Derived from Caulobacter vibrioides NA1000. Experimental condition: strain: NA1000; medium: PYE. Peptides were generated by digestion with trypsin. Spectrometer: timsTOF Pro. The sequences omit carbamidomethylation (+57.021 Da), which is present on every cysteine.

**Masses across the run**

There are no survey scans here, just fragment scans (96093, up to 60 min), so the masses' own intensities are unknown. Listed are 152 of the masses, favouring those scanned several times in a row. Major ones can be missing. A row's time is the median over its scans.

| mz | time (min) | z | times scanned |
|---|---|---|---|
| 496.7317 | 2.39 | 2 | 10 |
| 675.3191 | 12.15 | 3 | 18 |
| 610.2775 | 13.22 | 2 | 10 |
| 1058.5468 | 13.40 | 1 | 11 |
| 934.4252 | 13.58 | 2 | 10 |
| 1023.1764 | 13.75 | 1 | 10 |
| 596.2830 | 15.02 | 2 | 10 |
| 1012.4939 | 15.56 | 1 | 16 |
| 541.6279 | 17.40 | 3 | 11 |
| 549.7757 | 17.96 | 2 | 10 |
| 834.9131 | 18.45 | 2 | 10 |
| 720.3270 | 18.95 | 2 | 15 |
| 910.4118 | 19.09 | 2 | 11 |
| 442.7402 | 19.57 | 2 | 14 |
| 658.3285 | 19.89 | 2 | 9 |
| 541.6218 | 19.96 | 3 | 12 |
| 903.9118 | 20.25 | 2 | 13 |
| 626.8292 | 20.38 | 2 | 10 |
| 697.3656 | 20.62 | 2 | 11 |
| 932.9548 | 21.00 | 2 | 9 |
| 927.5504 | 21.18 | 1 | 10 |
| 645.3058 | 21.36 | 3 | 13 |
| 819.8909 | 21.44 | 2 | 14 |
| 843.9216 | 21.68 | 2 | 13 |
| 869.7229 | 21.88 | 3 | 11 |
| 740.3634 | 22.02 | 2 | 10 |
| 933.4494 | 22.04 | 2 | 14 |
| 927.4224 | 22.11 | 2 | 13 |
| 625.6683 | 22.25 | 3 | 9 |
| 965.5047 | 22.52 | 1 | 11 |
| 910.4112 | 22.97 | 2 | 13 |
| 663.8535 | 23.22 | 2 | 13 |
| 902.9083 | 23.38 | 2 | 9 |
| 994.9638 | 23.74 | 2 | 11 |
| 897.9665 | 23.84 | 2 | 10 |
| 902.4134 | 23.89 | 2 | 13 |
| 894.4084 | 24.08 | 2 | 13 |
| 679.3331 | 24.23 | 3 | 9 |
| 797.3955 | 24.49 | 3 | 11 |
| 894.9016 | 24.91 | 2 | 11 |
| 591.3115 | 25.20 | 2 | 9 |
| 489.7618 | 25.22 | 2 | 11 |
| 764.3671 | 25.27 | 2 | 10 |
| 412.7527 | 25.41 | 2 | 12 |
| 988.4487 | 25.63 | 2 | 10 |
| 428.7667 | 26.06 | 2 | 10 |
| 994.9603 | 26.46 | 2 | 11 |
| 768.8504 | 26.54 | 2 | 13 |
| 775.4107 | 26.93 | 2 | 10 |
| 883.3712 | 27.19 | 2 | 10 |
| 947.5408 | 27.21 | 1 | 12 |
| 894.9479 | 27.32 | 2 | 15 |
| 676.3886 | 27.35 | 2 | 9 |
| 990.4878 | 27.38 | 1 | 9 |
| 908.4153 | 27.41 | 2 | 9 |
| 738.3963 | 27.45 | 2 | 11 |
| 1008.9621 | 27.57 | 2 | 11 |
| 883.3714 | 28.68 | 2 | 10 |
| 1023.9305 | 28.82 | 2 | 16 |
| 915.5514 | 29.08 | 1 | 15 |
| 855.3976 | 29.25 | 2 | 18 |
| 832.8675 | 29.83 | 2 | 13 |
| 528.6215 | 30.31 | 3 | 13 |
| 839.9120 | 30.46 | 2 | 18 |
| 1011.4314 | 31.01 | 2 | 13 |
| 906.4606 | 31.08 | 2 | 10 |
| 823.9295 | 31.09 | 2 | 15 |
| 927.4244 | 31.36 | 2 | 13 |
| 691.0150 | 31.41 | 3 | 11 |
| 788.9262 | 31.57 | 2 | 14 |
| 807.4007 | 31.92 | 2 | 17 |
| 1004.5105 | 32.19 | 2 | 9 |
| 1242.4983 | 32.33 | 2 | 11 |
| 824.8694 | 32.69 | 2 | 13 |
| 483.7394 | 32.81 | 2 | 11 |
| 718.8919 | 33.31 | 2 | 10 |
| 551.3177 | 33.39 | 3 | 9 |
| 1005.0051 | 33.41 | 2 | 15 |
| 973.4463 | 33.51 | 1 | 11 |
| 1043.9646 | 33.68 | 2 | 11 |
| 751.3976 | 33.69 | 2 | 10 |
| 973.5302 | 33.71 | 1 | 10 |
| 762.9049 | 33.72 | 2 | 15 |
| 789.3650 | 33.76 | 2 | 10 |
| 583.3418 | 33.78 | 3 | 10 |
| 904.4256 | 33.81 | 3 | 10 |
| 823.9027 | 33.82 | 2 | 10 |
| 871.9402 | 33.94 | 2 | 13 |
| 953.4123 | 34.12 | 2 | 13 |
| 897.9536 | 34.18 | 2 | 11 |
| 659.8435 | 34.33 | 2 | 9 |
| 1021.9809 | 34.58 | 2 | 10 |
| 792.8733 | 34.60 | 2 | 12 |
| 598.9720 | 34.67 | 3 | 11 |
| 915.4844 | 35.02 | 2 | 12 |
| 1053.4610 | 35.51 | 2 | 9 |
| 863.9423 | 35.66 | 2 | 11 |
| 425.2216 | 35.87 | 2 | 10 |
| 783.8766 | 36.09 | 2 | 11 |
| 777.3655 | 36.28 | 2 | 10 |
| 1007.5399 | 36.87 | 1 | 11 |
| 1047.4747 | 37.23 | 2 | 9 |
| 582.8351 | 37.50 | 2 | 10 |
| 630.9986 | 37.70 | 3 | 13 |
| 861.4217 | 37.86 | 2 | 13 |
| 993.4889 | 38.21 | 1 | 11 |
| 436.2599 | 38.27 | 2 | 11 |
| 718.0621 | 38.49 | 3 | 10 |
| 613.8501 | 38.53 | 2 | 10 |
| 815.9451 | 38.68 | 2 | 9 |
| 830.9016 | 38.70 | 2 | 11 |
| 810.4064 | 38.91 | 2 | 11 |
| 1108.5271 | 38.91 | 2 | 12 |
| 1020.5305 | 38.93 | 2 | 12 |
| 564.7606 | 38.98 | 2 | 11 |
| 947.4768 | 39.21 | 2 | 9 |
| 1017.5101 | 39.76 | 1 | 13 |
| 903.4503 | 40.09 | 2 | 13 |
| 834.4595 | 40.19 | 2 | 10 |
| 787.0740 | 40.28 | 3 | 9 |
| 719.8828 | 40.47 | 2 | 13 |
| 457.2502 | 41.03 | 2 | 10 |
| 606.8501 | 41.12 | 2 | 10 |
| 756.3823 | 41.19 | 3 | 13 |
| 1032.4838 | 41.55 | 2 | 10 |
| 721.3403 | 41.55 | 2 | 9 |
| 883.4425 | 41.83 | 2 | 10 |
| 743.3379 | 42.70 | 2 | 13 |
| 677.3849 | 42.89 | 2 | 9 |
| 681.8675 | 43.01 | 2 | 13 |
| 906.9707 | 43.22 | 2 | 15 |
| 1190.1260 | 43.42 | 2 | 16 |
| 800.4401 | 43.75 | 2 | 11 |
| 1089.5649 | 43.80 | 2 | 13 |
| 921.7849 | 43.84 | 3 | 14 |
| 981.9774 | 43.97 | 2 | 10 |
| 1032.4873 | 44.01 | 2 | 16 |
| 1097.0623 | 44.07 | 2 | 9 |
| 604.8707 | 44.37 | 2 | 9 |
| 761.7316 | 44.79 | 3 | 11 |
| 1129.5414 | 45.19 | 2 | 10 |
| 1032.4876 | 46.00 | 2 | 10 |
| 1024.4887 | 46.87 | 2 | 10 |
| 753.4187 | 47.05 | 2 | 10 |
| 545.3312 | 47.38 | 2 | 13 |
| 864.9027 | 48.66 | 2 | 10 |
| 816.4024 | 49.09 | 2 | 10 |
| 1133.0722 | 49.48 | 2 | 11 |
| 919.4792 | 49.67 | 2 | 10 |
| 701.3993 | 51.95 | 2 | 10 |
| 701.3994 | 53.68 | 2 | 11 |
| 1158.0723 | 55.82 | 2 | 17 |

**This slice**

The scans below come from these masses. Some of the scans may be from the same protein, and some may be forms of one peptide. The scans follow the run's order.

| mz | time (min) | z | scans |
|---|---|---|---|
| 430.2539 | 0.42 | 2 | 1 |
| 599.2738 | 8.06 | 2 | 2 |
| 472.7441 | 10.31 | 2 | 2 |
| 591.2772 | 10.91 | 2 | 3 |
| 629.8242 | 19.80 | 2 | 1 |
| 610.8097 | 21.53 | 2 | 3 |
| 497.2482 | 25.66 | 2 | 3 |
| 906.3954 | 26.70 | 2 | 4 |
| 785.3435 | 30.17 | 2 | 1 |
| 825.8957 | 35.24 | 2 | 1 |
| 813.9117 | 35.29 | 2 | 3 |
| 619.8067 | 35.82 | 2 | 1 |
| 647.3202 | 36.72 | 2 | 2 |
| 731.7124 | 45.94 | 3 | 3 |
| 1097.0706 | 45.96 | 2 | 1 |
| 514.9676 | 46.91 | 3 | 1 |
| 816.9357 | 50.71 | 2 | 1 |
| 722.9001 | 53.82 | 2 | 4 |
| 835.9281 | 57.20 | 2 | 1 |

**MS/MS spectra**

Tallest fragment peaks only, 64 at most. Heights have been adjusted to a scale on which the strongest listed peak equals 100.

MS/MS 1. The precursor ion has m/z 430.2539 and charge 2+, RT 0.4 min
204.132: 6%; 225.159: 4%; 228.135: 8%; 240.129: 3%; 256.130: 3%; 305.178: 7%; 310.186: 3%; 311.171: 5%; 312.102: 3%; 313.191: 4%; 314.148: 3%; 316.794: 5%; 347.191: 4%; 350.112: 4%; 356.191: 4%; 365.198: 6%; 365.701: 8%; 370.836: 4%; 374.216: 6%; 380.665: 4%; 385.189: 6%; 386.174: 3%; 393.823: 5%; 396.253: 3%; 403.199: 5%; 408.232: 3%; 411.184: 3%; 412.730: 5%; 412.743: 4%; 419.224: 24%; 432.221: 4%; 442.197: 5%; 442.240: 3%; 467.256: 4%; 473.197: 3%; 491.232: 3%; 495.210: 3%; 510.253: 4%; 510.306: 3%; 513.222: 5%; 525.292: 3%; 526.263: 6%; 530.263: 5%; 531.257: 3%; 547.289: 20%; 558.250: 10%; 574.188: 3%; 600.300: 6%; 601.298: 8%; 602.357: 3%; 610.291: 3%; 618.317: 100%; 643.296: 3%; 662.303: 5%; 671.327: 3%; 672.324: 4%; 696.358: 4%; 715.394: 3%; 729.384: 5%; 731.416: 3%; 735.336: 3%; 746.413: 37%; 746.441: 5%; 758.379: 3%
Proposed sequence: LKAQNTGK [almost certain, 99%]
Protein: Peptide chain release factor 3 (prfC, A0A0H3C769)
Matched peaks:
  204.132 y2
  225.159 b2-NH3
  305.178 y3
  365.198 y7-NH3(2+)
  419.224 y4
  442.240 internal KAQN
  530.263 y5-NH3
  547.289 y5
  600.300 y6-H2O
  601.298 y6-NH3
  618.317 y6
  696.358 b7-NH3
  729.384 y7-NH3
  746.413 y7

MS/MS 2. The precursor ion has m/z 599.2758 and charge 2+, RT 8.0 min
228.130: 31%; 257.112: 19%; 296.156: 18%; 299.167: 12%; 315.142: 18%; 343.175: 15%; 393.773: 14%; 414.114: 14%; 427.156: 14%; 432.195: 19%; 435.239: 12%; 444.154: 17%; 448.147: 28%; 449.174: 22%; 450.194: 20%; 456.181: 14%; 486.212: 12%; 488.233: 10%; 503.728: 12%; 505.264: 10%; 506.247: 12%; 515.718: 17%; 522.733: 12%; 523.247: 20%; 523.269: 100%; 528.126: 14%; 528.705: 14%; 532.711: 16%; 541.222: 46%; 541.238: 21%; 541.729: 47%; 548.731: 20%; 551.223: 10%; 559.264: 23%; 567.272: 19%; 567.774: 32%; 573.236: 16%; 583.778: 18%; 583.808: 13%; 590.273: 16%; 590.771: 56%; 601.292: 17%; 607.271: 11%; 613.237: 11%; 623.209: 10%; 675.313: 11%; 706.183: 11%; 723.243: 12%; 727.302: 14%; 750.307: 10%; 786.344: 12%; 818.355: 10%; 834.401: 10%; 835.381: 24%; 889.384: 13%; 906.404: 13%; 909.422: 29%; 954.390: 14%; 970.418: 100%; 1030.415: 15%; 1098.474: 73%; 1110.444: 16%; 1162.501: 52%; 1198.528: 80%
Proposed sequence: VQANM(ox)DPNHR [highly likely, 90%]
Protein: Peptide chain release factor 3 (prfC, A0A0H3C769)
Matched peaks:
  228.130 b2
  299.167 b3
  448.147 internal ANM(ox)D
  450.194 y7(2+)
  505.264 y4-H2O
  506.247 y4-NH3
  523.269 y4
  541.222 y9-NH3(2+)
  567.272 p-CH4SO(2+)
  590.273 p-H2O(2+)
  590.771 p-NH3(2+)
  835.381 y7-CH4SO
  970.418 y8
  1098.474 y9

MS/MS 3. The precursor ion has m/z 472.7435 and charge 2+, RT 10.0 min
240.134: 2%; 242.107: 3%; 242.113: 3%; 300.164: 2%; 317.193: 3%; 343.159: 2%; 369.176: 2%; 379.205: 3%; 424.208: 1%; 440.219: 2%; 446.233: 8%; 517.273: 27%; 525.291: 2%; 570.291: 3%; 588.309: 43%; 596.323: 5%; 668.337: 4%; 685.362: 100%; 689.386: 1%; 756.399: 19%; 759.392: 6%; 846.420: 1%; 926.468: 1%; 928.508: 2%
Proposed sequence: STAPAAEAAR [almost certain, 99%]
Protein: Peptide chain release factor 3 (prfC, A0A0H3C769)
Matched peaks:
  240.134 internal APA
  242.113 b3-H2O
  300.164 y3-NH3
  317.193 y3
  343.159 internal AAEA
  369.176 internal PAAE
  446.233 y4
  517.273 y5
  588.309 y6
  668.337 y7-NH3
  685.362 y7
  756.399 y8

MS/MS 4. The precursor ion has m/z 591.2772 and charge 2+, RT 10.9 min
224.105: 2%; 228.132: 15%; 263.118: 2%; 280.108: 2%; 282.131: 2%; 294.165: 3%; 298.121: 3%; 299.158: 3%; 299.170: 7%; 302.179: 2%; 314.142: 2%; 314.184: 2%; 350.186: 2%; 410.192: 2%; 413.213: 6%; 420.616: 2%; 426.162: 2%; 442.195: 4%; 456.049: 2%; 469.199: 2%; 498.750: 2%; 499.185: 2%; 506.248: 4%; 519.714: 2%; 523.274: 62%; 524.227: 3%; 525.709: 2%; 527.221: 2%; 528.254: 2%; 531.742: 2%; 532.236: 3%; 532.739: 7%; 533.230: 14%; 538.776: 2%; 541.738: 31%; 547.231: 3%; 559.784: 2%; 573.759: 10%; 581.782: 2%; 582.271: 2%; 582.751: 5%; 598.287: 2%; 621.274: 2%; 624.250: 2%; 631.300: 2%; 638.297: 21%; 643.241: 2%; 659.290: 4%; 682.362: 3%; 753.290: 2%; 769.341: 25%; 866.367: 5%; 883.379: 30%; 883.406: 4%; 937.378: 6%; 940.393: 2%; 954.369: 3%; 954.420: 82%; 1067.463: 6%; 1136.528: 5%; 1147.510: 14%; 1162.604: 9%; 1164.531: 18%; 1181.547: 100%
Against scan 2, this peptide measures about 16.00 Da lighter. Recurring here: that scan's b2, b3 and y4. Shifted by that mass, divided by the ion's charge: that scan's y7(2+) to 442.195, y8 to 954.420.
Proposed sequence: VQANMDPNHR [almost certain, 99%]
Protein: Peptide chain release factor 3 (prfC, A0A0H3C769)
Matched peaks:
  228.132 b2
  294.165 y2-H2O
  299.170 b3
  314.142 internal QAN
  413.213 b4
  442.195 y7(2+)
  469.199 y8-NH3(2+)
  506.248 y4-NH3
  523.274 y4
  527.221 b5-NH3
  532.739 y9-H2O(2+)
  533.230 y9-NH3(2+)
  541.738 y9(2+)
  582.271 p-H2O(2+)
  621.274 y5-NH3
  638.297 y5
  659.290 b6
  769.341 y6
  866.367 y7-NH3
  883.379 y7
  937.378 y8-NH3
  954.420 y8
  1181.547 p

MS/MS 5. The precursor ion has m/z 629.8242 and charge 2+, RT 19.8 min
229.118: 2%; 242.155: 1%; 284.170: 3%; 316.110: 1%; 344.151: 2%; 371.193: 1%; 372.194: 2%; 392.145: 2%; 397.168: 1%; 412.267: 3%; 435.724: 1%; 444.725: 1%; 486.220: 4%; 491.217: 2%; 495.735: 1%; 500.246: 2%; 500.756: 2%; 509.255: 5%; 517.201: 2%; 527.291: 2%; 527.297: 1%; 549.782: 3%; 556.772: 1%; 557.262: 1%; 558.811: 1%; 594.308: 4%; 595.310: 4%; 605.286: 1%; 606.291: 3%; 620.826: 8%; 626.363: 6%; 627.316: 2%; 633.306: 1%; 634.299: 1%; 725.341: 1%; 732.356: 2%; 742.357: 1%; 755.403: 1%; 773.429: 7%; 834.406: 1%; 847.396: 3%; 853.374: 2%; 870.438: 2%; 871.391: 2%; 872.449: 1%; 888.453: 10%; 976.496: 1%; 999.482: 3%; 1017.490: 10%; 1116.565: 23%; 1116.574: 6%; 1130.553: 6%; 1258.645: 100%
Proposed sequence: AAVEDFVDKHK [almost certain, 99%]
Protein: Peptide chain release factor 3 (prfC, A0A0H3C769)
Matched peaks:
  229.118 internal VE
  284.170 y2
  371.193 b4
  392.145 internal EDF
  412.267 y3
  435.724 y7-H2O(2+)
  444.725 y7(2+)
  486.220 b5
  491.217 internal VEDF
  500.246 y8-H2O(2+)
  509.255 y8(2+)
  527.291 y4
  549.782 y9-H2O(2+)
  556.772 b10(2+)
  594.308 y10(2+)
  620.826 p-H2O(2+)
  626.363 y5
  732.356 b7
  773.429 y6
  847.396 b8
  870.438 y7-H2O
  888.453 y7
  999.482 y8-H2O
  1017.490 y8
  1116.565 y9
  1258.645 p

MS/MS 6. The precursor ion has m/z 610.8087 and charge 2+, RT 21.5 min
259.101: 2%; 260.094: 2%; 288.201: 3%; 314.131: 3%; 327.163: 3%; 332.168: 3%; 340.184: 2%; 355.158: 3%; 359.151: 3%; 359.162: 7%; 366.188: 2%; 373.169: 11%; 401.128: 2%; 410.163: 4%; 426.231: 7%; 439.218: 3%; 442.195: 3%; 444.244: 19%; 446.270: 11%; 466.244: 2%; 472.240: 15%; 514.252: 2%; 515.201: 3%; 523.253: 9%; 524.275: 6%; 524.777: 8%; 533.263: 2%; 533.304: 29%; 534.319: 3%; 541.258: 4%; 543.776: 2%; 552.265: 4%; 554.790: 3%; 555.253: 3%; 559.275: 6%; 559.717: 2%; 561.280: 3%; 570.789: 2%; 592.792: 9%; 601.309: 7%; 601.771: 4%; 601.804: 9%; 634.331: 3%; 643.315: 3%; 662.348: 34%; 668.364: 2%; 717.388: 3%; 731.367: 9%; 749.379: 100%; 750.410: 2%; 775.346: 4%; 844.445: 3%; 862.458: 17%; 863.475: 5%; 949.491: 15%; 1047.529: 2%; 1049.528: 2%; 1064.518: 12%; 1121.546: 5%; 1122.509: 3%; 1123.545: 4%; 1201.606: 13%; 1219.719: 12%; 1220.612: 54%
Proposed sequence: VGDSLSESGTLR [almost certain, 99%]
Protein: Peptide chain release factor 3 (prfC, A0A0H3C769)
Matched peaks:
  288.201 y2
  359.151 b4
  366.188 y7-H2O(2+)
  373.169 internal GDSL
  444.244 a5
  446.270 y4
  466.244 y9-H2O(2+)
  472.240 b5
  533.304 y5
  541.258 b6-H2O
  552.265 y11-H2O(2+)
  559.275 b6
  561.280 y11(2+)
  601.804 p-H2O(2+)
  662.348 y6
  731.367 y7-H2O
  749.379 y7
  775.346 b8
  844.445 y8-H2O
  862.458 y8
  949.491 y9
  1064.518 y10
  1121.546 y11
  1220.612 p

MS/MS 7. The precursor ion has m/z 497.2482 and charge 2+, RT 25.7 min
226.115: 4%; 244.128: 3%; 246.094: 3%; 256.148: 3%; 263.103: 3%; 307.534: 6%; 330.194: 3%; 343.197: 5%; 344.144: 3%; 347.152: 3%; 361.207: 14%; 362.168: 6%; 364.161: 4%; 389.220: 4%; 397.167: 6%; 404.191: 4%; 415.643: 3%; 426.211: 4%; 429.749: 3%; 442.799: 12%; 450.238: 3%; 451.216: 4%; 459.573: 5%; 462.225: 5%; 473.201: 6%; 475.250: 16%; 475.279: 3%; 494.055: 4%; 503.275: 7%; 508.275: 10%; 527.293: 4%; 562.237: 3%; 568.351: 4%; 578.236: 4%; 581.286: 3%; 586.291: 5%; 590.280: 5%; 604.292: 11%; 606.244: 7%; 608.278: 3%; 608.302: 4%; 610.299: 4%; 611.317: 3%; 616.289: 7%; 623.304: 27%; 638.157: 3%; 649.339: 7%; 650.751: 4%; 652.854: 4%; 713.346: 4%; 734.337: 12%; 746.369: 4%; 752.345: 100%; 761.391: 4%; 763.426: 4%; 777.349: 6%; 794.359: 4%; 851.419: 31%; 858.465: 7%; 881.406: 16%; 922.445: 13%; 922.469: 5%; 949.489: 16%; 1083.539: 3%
Against scan 5, this peptide measures about 265.15 Da lighter. Shifted by that mass: scan 5's y5 to 361.207 (y3 here), y6 to 508.275 (y4 here), y7 to 623.304 (y5 here), y8 to 752.345 (y6 here), y9 to 851.419 (y7 here).
Proposed sequence: AAVEDFVDK [almost certain, 99%]
Protein: Peptide chain release factor 3 (prfC, A0A0H3C769)
Matched peaks:
  244.128 y2-H2O
  263.103 internal DF
  343.197 y3-H2O
  344.144 internal VED
  361.207 y3
  362.168 internal DFV
  426.211 y7(2+)
  508.275 y4
  623.304 y5
  734.337 y6-H2O
  752.345 y6
  851.419 y7
  922.445 y8

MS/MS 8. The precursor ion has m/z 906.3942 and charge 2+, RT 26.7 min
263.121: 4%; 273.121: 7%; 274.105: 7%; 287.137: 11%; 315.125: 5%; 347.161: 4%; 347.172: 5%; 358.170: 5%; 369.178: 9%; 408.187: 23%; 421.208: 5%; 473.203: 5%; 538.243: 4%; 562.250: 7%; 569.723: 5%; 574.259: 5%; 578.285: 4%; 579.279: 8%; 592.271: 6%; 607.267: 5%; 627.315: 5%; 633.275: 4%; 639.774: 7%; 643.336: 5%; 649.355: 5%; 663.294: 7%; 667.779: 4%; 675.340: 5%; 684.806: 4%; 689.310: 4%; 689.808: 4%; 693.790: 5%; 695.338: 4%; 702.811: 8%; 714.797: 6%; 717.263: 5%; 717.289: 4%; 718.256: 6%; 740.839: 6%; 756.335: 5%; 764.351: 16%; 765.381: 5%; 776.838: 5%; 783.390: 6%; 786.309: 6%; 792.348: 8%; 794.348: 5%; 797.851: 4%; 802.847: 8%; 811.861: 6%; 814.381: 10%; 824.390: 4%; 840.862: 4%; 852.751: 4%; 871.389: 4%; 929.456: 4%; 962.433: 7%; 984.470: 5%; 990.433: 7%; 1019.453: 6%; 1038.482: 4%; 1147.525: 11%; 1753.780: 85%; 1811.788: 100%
Proposed sequence: TGGAADDEGHPEPVAFAGN [almost certain, 99%]
Protein: Peptide chain release factor 3 (prfC, A0A0H3C769)
Matched peaks:
  287.137 b4
  358.170 b5
  408.187 y4
  473.203 b6
  578.285 y6
  675.340 y7
  693.790 b15-H2O(2+)
  702.811 b15(2+)
  717.263 b8
  802.847 b17-H2O(2+)
  811.861 b17(2+)
  1038.482 y10

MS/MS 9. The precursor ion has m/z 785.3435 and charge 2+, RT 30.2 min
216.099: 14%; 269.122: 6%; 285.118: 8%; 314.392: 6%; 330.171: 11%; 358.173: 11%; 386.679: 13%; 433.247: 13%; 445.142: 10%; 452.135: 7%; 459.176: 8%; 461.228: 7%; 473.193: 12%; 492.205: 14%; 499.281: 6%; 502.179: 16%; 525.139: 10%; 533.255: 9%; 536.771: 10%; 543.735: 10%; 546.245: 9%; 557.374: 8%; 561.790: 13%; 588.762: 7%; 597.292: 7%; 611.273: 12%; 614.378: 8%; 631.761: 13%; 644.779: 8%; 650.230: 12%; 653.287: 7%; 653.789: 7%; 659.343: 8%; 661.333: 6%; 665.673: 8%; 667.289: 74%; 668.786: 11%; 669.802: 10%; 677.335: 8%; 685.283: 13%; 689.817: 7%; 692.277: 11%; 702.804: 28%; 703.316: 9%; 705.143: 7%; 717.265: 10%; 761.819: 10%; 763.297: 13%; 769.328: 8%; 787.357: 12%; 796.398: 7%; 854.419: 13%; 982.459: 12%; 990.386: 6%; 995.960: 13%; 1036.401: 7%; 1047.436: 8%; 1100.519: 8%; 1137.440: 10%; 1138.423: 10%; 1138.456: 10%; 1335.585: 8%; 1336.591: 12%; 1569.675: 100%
Against scan 8, this peptide measures about 242.10 Da lighter. The peaks in common include scan 8's b5, b6, b8 and b15(2+). Shifted by that mass: that scan's y7 to 433.247 (y4 here), y10 to 796.398 (y7 here).
Proposed sequence: TGGAADDEGHPEPVAF [almost certain, 99%]
Protein: Peptide chain release factor 3 (prfC, A0A0H3C769)
Matched peaks:
  216.099 b3
  269.122 b4-H2O
  358.173 b5
  433.247 y4
  473.193 b6
  659.343 y6
  667.289 b14(2+)
  668.786 y13-H2O(2+)
  702.804 b15(2+)
  717.265 b8
  796.398 y7
  982.459 y9
  990.386 b11-H2O
  1137.440 b12
  1336.591 y13-H2O
  1569.675 p

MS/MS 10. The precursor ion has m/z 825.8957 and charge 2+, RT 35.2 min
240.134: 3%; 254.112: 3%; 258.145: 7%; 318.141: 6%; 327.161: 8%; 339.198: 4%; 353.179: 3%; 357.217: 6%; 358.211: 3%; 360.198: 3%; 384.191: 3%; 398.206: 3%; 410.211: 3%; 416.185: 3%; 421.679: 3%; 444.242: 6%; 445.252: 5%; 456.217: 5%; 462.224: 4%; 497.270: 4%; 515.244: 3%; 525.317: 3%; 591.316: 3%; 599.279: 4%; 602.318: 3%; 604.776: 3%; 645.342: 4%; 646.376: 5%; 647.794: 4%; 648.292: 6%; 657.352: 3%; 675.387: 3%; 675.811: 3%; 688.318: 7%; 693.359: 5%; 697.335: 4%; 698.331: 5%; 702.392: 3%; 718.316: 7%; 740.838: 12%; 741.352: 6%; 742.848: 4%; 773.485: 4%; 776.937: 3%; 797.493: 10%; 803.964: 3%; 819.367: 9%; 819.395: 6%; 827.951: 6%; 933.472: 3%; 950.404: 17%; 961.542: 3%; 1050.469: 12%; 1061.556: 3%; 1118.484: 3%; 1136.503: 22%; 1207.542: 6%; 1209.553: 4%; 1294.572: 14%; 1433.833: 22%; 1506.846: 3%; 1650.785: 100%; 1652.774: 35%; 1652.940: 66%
Proposed sequence: GISVSASVMTFDHDGK [almost certain, 99%]
Protein: Peptide chain release factor 3 (prfC, A0A0H3C769)
Matched peaks:
  240.134 b3-H2O
  258.145 b3
  339.198 b4-H2O
  357.217 b4
  444.242 b5
  456.217 y4
  497.270 b6-H2O
  602.318 b7
  647.794 y12(2+)
  648.292 y12(2+) M+1
  688.318 y13-H2O(2+)
  697.335 y13(2+)
  718.316 y6
  740.838 y14(2+)
  819.367 y7
  933.472 b10
  950.404 y8
  1118.484 y10-H2O
  1136.503 y10
  1207.542 y11
  1294.572 y12
  1650.785 p

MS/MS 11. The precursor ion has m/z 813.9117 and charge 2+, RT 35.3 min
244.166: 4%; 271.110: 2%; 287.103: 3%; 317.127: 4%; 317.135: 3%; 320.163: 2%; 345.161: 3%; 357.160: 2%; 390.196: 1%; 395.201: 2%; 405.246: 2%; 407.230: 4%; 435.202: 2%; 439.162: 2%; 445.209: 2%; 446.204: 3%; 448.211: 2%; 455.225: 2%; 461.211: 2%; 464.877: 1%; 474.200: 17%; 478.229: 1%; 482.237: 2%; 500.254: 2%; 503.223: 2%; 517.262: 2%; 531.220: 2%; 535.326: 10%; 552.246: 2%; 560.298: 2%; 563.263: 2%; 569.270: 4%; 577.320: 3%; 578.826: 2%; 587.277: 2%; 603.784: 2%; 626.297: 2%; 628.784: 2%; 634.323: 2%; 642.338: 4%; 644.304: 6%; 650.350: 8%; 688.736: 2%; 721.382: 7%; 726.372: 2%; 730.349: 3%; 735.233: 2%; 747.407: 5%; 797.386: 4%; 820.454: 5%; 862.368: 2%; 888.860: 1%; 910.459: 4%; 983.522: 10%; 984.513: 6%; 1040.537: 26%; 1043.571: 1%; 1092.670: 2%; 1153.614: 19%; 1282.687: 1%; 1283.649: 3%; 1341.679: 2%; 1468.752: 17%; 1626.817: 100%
Proposed sequence: SAWEIGYVADKYPK [almost certain, 99%]
Protein: Peptide chain release factor 3 (prfC, A0A0H3C769)
Matched peaks:
  244.166 y2
  320.163 internal GYV
  345.161 b3
  390.196 y3-NH3
  407.230 y3
  446.204 a4
  474.200 b4
  478.229 internal ADKY
  500.254 internal AWEI
  535.326 y4
  569.270 b5-H2O
  577.320 y10(2+)
  587.277 b5
  626.297 b6-H2O
  644.304 b6
  650.350 y5
  721.382 y6
  726.372 y12-NH3(2+)
  820.454 y7
  983.522 y8
  1040.537 y9
  1153.614 y10
  1282.687 y11
  1468.752 y12
  1626.817 p

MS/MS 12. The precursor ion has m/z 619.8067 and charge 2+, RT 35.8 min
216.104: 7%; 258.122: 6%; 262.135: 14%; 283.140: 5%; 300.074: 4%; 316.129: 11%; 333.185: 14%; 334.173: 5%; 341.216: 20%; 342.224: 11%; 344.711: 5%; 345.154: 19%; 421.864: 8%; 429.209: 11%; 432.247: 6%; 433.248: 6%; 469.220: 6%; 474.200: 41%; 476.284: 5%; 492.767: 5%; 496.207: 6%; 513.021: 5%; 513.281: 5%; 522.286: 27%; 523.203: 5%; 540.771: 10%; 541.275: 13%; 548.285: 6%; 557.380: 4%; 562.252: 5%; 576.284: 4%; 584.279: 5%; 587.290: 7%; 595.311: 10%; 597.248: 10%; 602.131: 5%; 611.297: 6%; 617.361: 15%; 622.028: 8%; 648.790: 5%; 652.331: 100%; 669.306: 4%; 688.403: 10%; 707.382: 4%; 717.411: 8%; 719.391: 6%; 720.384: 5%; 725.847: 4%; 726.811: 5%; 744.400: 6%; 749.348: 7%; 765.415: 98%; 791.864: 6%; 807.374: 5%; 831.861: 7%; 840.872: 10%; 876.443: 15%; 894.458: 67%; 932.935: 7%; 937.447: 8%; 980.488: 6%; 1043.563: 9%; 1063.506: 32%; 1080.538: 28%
Relative to scan 11, this peptide measures about 388.21 Da lighter. The peaks in common include scan 11's b3, b4 and b5. Shifted by that mass: scan 11's y5 to 262.135 (y2 here), y7 to 432.247 (y4 here), y8 to 595.311 (y5 here), y9 to 652.331 (y6 here), y10 to 765.415 (y7 here).
Proposed sequence: SAWEIGYVADK [almost certain, 99%]
Protein: Peptide chain release factor 3 (prfC, A0A0H3C769)
Matched peaks:
  258.122 internal AW
  262.135 y2
  316.129 internal WE
  345.154 b3
  432.247 y4
  433.248 internal IGYV
  474.200 b4
  540.771 y9(2+)
  576.284 y10(2+)
  587.290 b5
  595.311 y5
  611.297 p-NH3(2+)
  652.331 y6
  765.415 y7
  807.374 b7
  876.443 y8-H2O
  894.458 y8
  1063.506 y9-NH3
  1080.538 y9

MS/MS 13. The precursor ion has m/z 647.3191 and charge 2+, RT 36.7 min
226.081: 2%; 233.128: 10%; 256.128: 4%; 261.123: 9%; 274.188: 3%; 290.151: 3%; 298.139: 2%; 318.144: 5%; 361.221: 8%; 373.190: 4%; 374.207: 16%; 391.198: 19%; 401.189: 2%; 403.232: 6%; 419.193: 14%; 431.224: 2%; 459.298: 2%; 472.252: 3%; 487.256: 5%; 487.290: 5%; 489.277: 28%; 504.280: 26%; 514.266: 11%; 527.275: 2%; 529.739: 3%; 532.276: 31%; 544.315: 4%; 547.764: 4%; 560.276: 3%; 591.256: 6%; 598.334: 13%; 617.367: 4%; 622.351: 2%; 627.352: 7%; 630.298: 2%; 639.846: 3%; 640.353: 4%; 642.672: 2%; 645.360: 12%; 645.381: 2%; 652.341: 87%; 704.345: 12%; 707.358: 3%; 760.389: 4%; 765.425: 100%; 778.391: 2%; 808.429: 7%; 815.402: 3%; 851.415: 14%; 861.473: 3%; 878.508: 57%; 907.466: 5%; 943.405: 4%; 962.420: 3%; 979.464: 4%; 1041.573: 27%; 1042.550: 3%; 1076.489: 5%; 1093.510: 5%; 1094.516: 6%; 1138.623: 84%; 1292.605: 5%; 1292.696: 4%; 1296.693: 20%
Proposed sequence: SINQFLEDAEK [highly likely, 85%]
Protein: Peptide chain release factor 3 (prfC, A0A0H3C769)
Matched peaks:
  298.139 b3-NH3
  591.256 y5
  704.345 y6
  815.402 b7-NH3
  851.415 y7
  979.464 y8
  1076.489 y9-NH3
  1093.510 y9
  1094.516 y9 M+1

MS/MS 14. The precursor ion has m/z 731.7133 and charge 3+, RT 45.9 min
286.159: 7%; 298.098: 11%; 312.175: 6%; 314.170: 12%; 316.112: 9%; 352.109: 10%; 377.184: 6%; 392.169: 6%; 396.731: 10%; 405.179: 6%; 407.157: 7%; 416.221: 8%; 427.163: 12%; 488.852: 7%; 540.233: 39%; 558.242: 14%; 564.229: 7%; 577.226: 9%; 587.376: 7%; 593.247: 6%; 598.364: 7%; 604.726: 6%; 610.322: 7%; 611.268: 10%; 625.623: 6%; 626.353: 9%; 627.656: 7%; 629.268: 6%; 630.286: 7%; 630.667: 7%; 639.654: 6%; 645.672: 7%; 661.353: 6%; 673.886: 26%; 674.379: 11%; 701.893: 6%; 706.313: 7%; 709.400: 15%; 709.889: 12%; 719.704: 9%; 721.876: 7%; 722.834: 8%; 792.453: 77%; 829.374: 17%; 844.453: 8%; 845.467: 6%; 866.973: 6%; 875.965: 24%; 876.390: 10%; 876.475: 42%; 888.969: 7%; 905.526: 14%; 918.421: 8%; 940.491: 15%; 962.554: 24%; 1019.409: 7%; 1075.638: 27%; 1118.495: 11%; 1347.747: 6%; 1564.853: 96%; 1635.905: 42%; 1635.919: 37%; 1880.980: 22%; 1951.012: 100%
Proposed sequence: ELAEDAFAGDVIGIPNHGVLR [almost certain, 99%]
Protein: Peptide chain release factor 3 (prfC, A0A0H3C769)
Matched peaks:
  314.170 b3
  316.112 internal AED
  396.731 y7(2+)
  405.179 internal DAFA
  540.233 b5-H2O
  558.242 b5
  611.268 b6-H2O
  629.268 b6
  673.886 y13(2+)
  709.400 y14(2+)
  792.453 y7
  829.374 b8-H2O
  866.973 y17-H2O(2+)
  875.965 y17(2+)
  876.475 y17(2+) M+1
  905.526 y8
  940.491 y18(2+)
  962.554 y9
  1075.638 y10
  1118.495 b11
  1564.853 y15
  1635.905 y16
  1951.012 y19

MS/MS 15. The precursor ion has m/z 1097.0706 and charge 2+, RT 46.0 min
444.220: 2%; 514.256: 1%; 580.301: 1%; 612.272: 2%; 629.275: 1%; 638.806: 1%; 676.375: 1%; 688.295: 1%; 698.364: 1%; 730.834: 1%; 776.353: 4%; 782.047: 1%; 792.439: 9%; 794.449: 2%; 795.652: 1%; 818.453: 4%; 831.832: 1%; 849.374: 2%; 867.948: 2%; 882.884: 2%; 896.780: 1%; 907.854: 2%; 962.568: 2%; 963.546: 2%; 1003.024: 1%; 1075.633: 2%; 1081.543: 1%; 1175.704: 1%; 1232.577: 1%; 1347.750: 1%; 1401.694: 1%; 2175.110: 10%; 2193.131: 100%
The same neutral mass as scan 14, at another charge and at about the same time. The peaks in common include that scan's b6, y7, y9 and y10.
Proposed sequence: ELAEDAFAGDVIGIPNHGVLR [highly likely, 90%]
Protein: Peptide chain release factor 3 (prfC, A0A0H3C769)
Matched peaks:
  629.275 b6
  776.353 b7
  792.439 y7
  818.453 y16(2+)
  962.568 y9
  1075.633 y10
  1401.694 b14
  2193.131 p

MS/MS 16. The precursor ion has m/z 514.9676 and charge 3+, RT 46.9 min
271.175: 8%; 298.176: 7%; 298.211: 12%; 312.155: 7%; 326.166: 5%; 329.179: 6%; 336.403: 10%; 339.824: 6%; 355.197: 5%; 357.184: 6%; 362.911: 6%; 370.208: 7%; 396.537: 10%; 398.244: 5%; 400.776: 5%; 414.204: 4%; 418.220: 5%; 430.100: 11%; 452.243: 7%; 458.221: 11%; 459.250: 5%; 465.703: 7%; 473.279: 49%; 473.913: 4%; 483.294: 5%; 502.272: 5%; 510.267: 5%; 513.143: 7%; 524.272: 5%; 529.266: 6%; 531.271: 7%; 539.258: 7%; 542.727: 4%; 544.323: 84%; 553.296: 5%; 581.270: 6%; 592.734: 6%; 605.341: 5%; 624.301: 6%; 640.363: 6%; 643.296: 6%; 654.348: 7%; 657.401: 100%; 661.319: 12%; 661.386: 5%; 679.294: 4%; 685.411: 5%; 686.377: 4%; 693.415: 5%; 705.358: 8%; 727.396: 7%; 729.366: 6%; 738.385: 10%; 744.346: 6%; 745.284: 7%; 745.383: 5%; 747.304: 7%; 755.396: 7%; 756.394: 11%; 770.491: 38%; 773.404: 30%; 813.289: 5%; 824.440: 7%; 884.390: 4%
Proposed sequence: TTLTENILLAGGAIR [highly likely, 90%]
Protein: Peptide chain release factor 3 (prfC, A0A0H3C769)
Matched peaks:
  271.175 y2-NH3
  298.176 b3-H2O
  298.211 internal LLA
  458.221 internal LTEN
  473.279 y5
  544.323 y6
  605.341 y12-H2O(2+)
  643.296 b6-NH3
  657.401 y7
  755.396 b7-H2O
  770.491 y8
  773.404 b7

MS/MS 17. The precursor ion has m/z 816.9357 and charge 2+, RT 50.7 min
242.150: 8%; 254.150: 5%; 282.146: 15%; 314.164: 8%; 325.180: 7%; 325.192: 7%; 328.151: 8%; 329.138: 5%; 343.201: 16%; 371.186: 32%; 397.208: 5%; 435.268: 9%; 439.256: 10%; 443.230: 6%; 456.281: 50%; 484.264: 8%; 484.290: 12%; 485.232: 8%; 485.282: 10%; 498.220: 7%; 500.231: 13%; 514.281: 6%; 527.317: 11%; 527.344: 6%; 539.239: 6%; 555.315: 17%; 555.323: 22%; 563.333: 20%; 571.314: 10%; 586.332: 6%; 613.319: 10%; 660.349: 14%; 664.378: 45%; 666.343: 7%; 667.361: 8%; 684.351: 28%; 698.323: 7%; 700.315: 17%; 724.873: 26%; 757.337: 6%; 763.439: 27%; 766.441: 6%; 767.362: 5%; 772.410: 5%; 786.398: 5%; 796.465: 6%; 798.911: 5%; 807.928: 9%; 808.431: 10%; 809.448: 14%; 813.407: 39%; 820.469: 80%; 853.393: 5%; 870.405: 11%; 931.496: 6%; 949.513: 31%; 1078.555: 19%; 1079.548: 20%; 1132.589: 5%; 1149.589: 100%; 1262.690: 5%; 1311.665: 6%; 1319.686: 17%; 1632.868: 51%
Proposed sequence: ALEGLAEEGVTQLFR [almost certain, 99%]
Protein: Peptide chain release factor 3 (prfC, A0A0H3C769)
Matched peaks:
  242.150 internal QL
  371.186 b4
  435.268 y3
  527.317 a6
  555.315 b6
  563.333 y4
  660.349 y12(2+)
  664.378 y5
  666.343 b7-H2O
  684.351 b7
  724.873 y13(2+)
  763.439 y6
  772.410 y14-H2O(2+)
  807.928 p-H2O(2+)
  808.431 p-NH3(2+)
  813.407 b8
  820.469 y7
  870.405 b9
  931.496 y8-H2O
  949.513 y8
  1078.555 y9
  1149.589 y10
  1262.690 y11
  1311.665 b13
  1319.686 y12
  1632.868 p

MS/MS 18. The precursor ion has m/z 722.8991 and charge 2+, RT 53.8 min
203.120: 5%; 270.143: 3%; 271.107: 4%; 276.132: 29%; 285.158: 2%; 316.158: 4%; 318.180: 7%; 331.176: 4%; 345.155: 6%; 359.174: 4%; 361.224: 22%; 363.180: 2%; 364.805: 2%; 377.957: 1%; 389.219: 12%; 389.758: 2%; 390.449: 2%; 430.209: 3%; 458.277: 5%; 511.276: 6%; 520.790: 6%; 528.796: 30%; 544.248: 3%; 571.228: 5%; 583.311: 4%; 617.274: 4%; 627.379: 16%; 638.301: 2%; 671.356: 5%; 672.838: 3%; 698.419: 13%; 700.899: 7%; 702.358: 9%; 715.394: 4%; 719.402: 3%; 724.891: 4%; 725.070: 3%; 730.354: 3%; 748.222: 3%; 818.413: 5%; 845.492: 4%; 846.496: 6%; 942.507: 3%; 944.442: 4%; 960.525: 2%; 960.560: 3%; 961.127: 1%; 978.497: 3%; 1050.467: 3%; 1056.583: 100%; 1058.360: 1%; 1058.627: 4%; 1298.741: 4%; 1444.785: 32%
Proposed sequence: FAGLPNFAPEILR [highly likely, 90%]
Protein: Peptide chain release factor 3 (prfC, A0A0H3C769)
Matched peaks:
  276.132 b3
  359.174 internal PNF
  361.224 a4
  389.219 b4
  430.209 internal PNFA
  528.796 y9(2+)
  627.379 y5
  698.419 y6
  730.354 b7-NH3
  818.413 b8
  845.492 y7
  942.507 y8-NH3
  1056.583 y9
  1444.785 p

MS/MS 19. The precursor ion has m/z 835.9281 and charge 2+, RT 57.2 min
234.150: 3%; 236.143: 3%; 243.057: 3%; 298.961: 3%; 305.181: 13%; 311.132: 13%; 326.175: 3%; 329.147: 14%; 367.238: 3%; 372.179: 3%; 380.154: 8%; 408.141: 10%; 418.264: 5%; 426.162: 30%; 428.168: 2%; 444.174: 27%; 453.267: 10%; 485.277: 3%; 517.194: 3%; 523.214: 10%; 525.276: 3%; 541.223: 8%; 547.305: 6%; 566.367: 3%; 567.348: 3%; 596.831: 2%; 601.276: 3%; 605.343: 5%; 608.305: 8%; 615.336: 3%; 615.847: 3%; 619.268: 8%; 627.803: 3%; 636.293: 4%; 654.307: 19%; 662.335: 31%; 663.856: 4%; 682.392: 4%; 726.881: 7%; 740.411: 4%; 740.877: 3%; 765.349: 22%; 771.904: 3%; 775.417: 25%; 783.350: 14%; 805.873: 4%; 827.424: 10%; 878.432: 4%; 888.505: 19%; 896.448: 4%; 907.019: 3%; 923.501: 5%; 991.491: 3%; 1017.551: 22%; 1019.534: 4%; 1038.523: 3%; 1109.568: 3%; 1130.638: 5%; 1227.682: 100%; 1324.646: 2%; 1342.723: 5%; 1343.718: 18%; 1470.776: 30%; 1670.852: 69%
Proposed sequence: EAQDPIELLDEIASK [almost certain, 99%]
Protein: Peptide chain release factor 3 (prfC, A0A0H3C769)
Matched peaks:
  305.181 y3
  311.132 b3-H2O
  329.147 b3
  418.264 y4
  426.162 b4-H2O
  444.174 b4
  453.267 internal PIEL
  523.214 b5-H2O
  541.223 b5
  547.305 y5
  605.343 y11-H2O(2+)
  636.293 b6-H2O
  654.307 b6
  662.335 y6
  726.881 y13-H2O(2+)
  765.349 b7-H2O
  775.417 y7
  783.350 b7
  827.424 p-NH3(2+)
  878.432 b8-H2O
  888.505 y8
  896.448 b8
  991.491 b9-H2O
  1017.551 y9
  1130.638 y10
  1227.682 y11
  1342.723 y12
  1470.776 y13
  1670.852 p

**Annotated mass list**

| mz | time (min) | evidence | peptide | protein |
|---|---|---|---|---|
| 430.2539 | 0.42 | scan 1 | LKAQNTGK | prfC |
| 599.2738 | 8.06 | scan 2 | VQANM(ox)DPNHR | prfC |
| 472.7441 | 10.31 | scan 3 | STAPAAEAAR | prfC |
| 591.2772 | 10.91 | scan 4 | VQANMDPNHR | prfC |
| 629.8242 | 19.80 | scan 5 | AAVEDFVDKHK | prfC |
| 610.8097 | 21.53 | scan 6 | VGDSLSESGTLR | prfC |
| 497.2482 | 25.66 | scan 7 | AAVEDFVDK | prfC |
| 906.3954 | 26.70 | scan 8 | TGGAADDEGHPEPVAFAGN | prfC |
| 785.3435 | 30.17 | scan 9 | TGGAADDEGHPEPVAF | prfC |
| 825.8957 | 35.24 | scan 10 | GISVSASVMTFDHDGK | prfC |
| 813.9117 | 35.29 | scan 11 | SAWEIGYVADKYPK | prfC |
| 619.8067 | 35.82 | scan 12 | SAWEIGYVADK | prfC |
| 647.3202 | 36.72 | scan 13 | SINQFLEDAEK | prfC |
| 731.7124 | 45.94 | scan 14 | ELAEDAFAGDVIGIPNHGVLR | prfC |
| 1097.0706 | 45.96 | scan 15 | ELAEDAFAGDVIGIPNHGVLR | prfC |
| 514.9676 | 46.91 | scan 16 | TTLTENILLAGGAIR | prfC |
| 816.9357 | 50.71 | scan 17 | ALEGLAEEGVTQLFR | prfC |
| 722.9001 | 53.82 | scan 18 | FAGLPNFAPEILR | prfC |
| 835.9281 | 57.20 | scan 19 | EAQDPIELLDEIASK | prfC |

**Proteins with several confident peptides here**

- Scans 1, 2, 3, 4, 5, 6, 7, 8, 9, 10, 11, 12, 13, 14, 15, 16, 17, 18 and 19: 17 peptides of Peptide chain release factor 3 (prfC, A0A0H3C769). These scans cover residues 2-11, 26-40, 66-81, 146-160, 196-225, 308-317, 336-343, 359-404, 420-434, 484-494 and 511-524 of its 534 residues.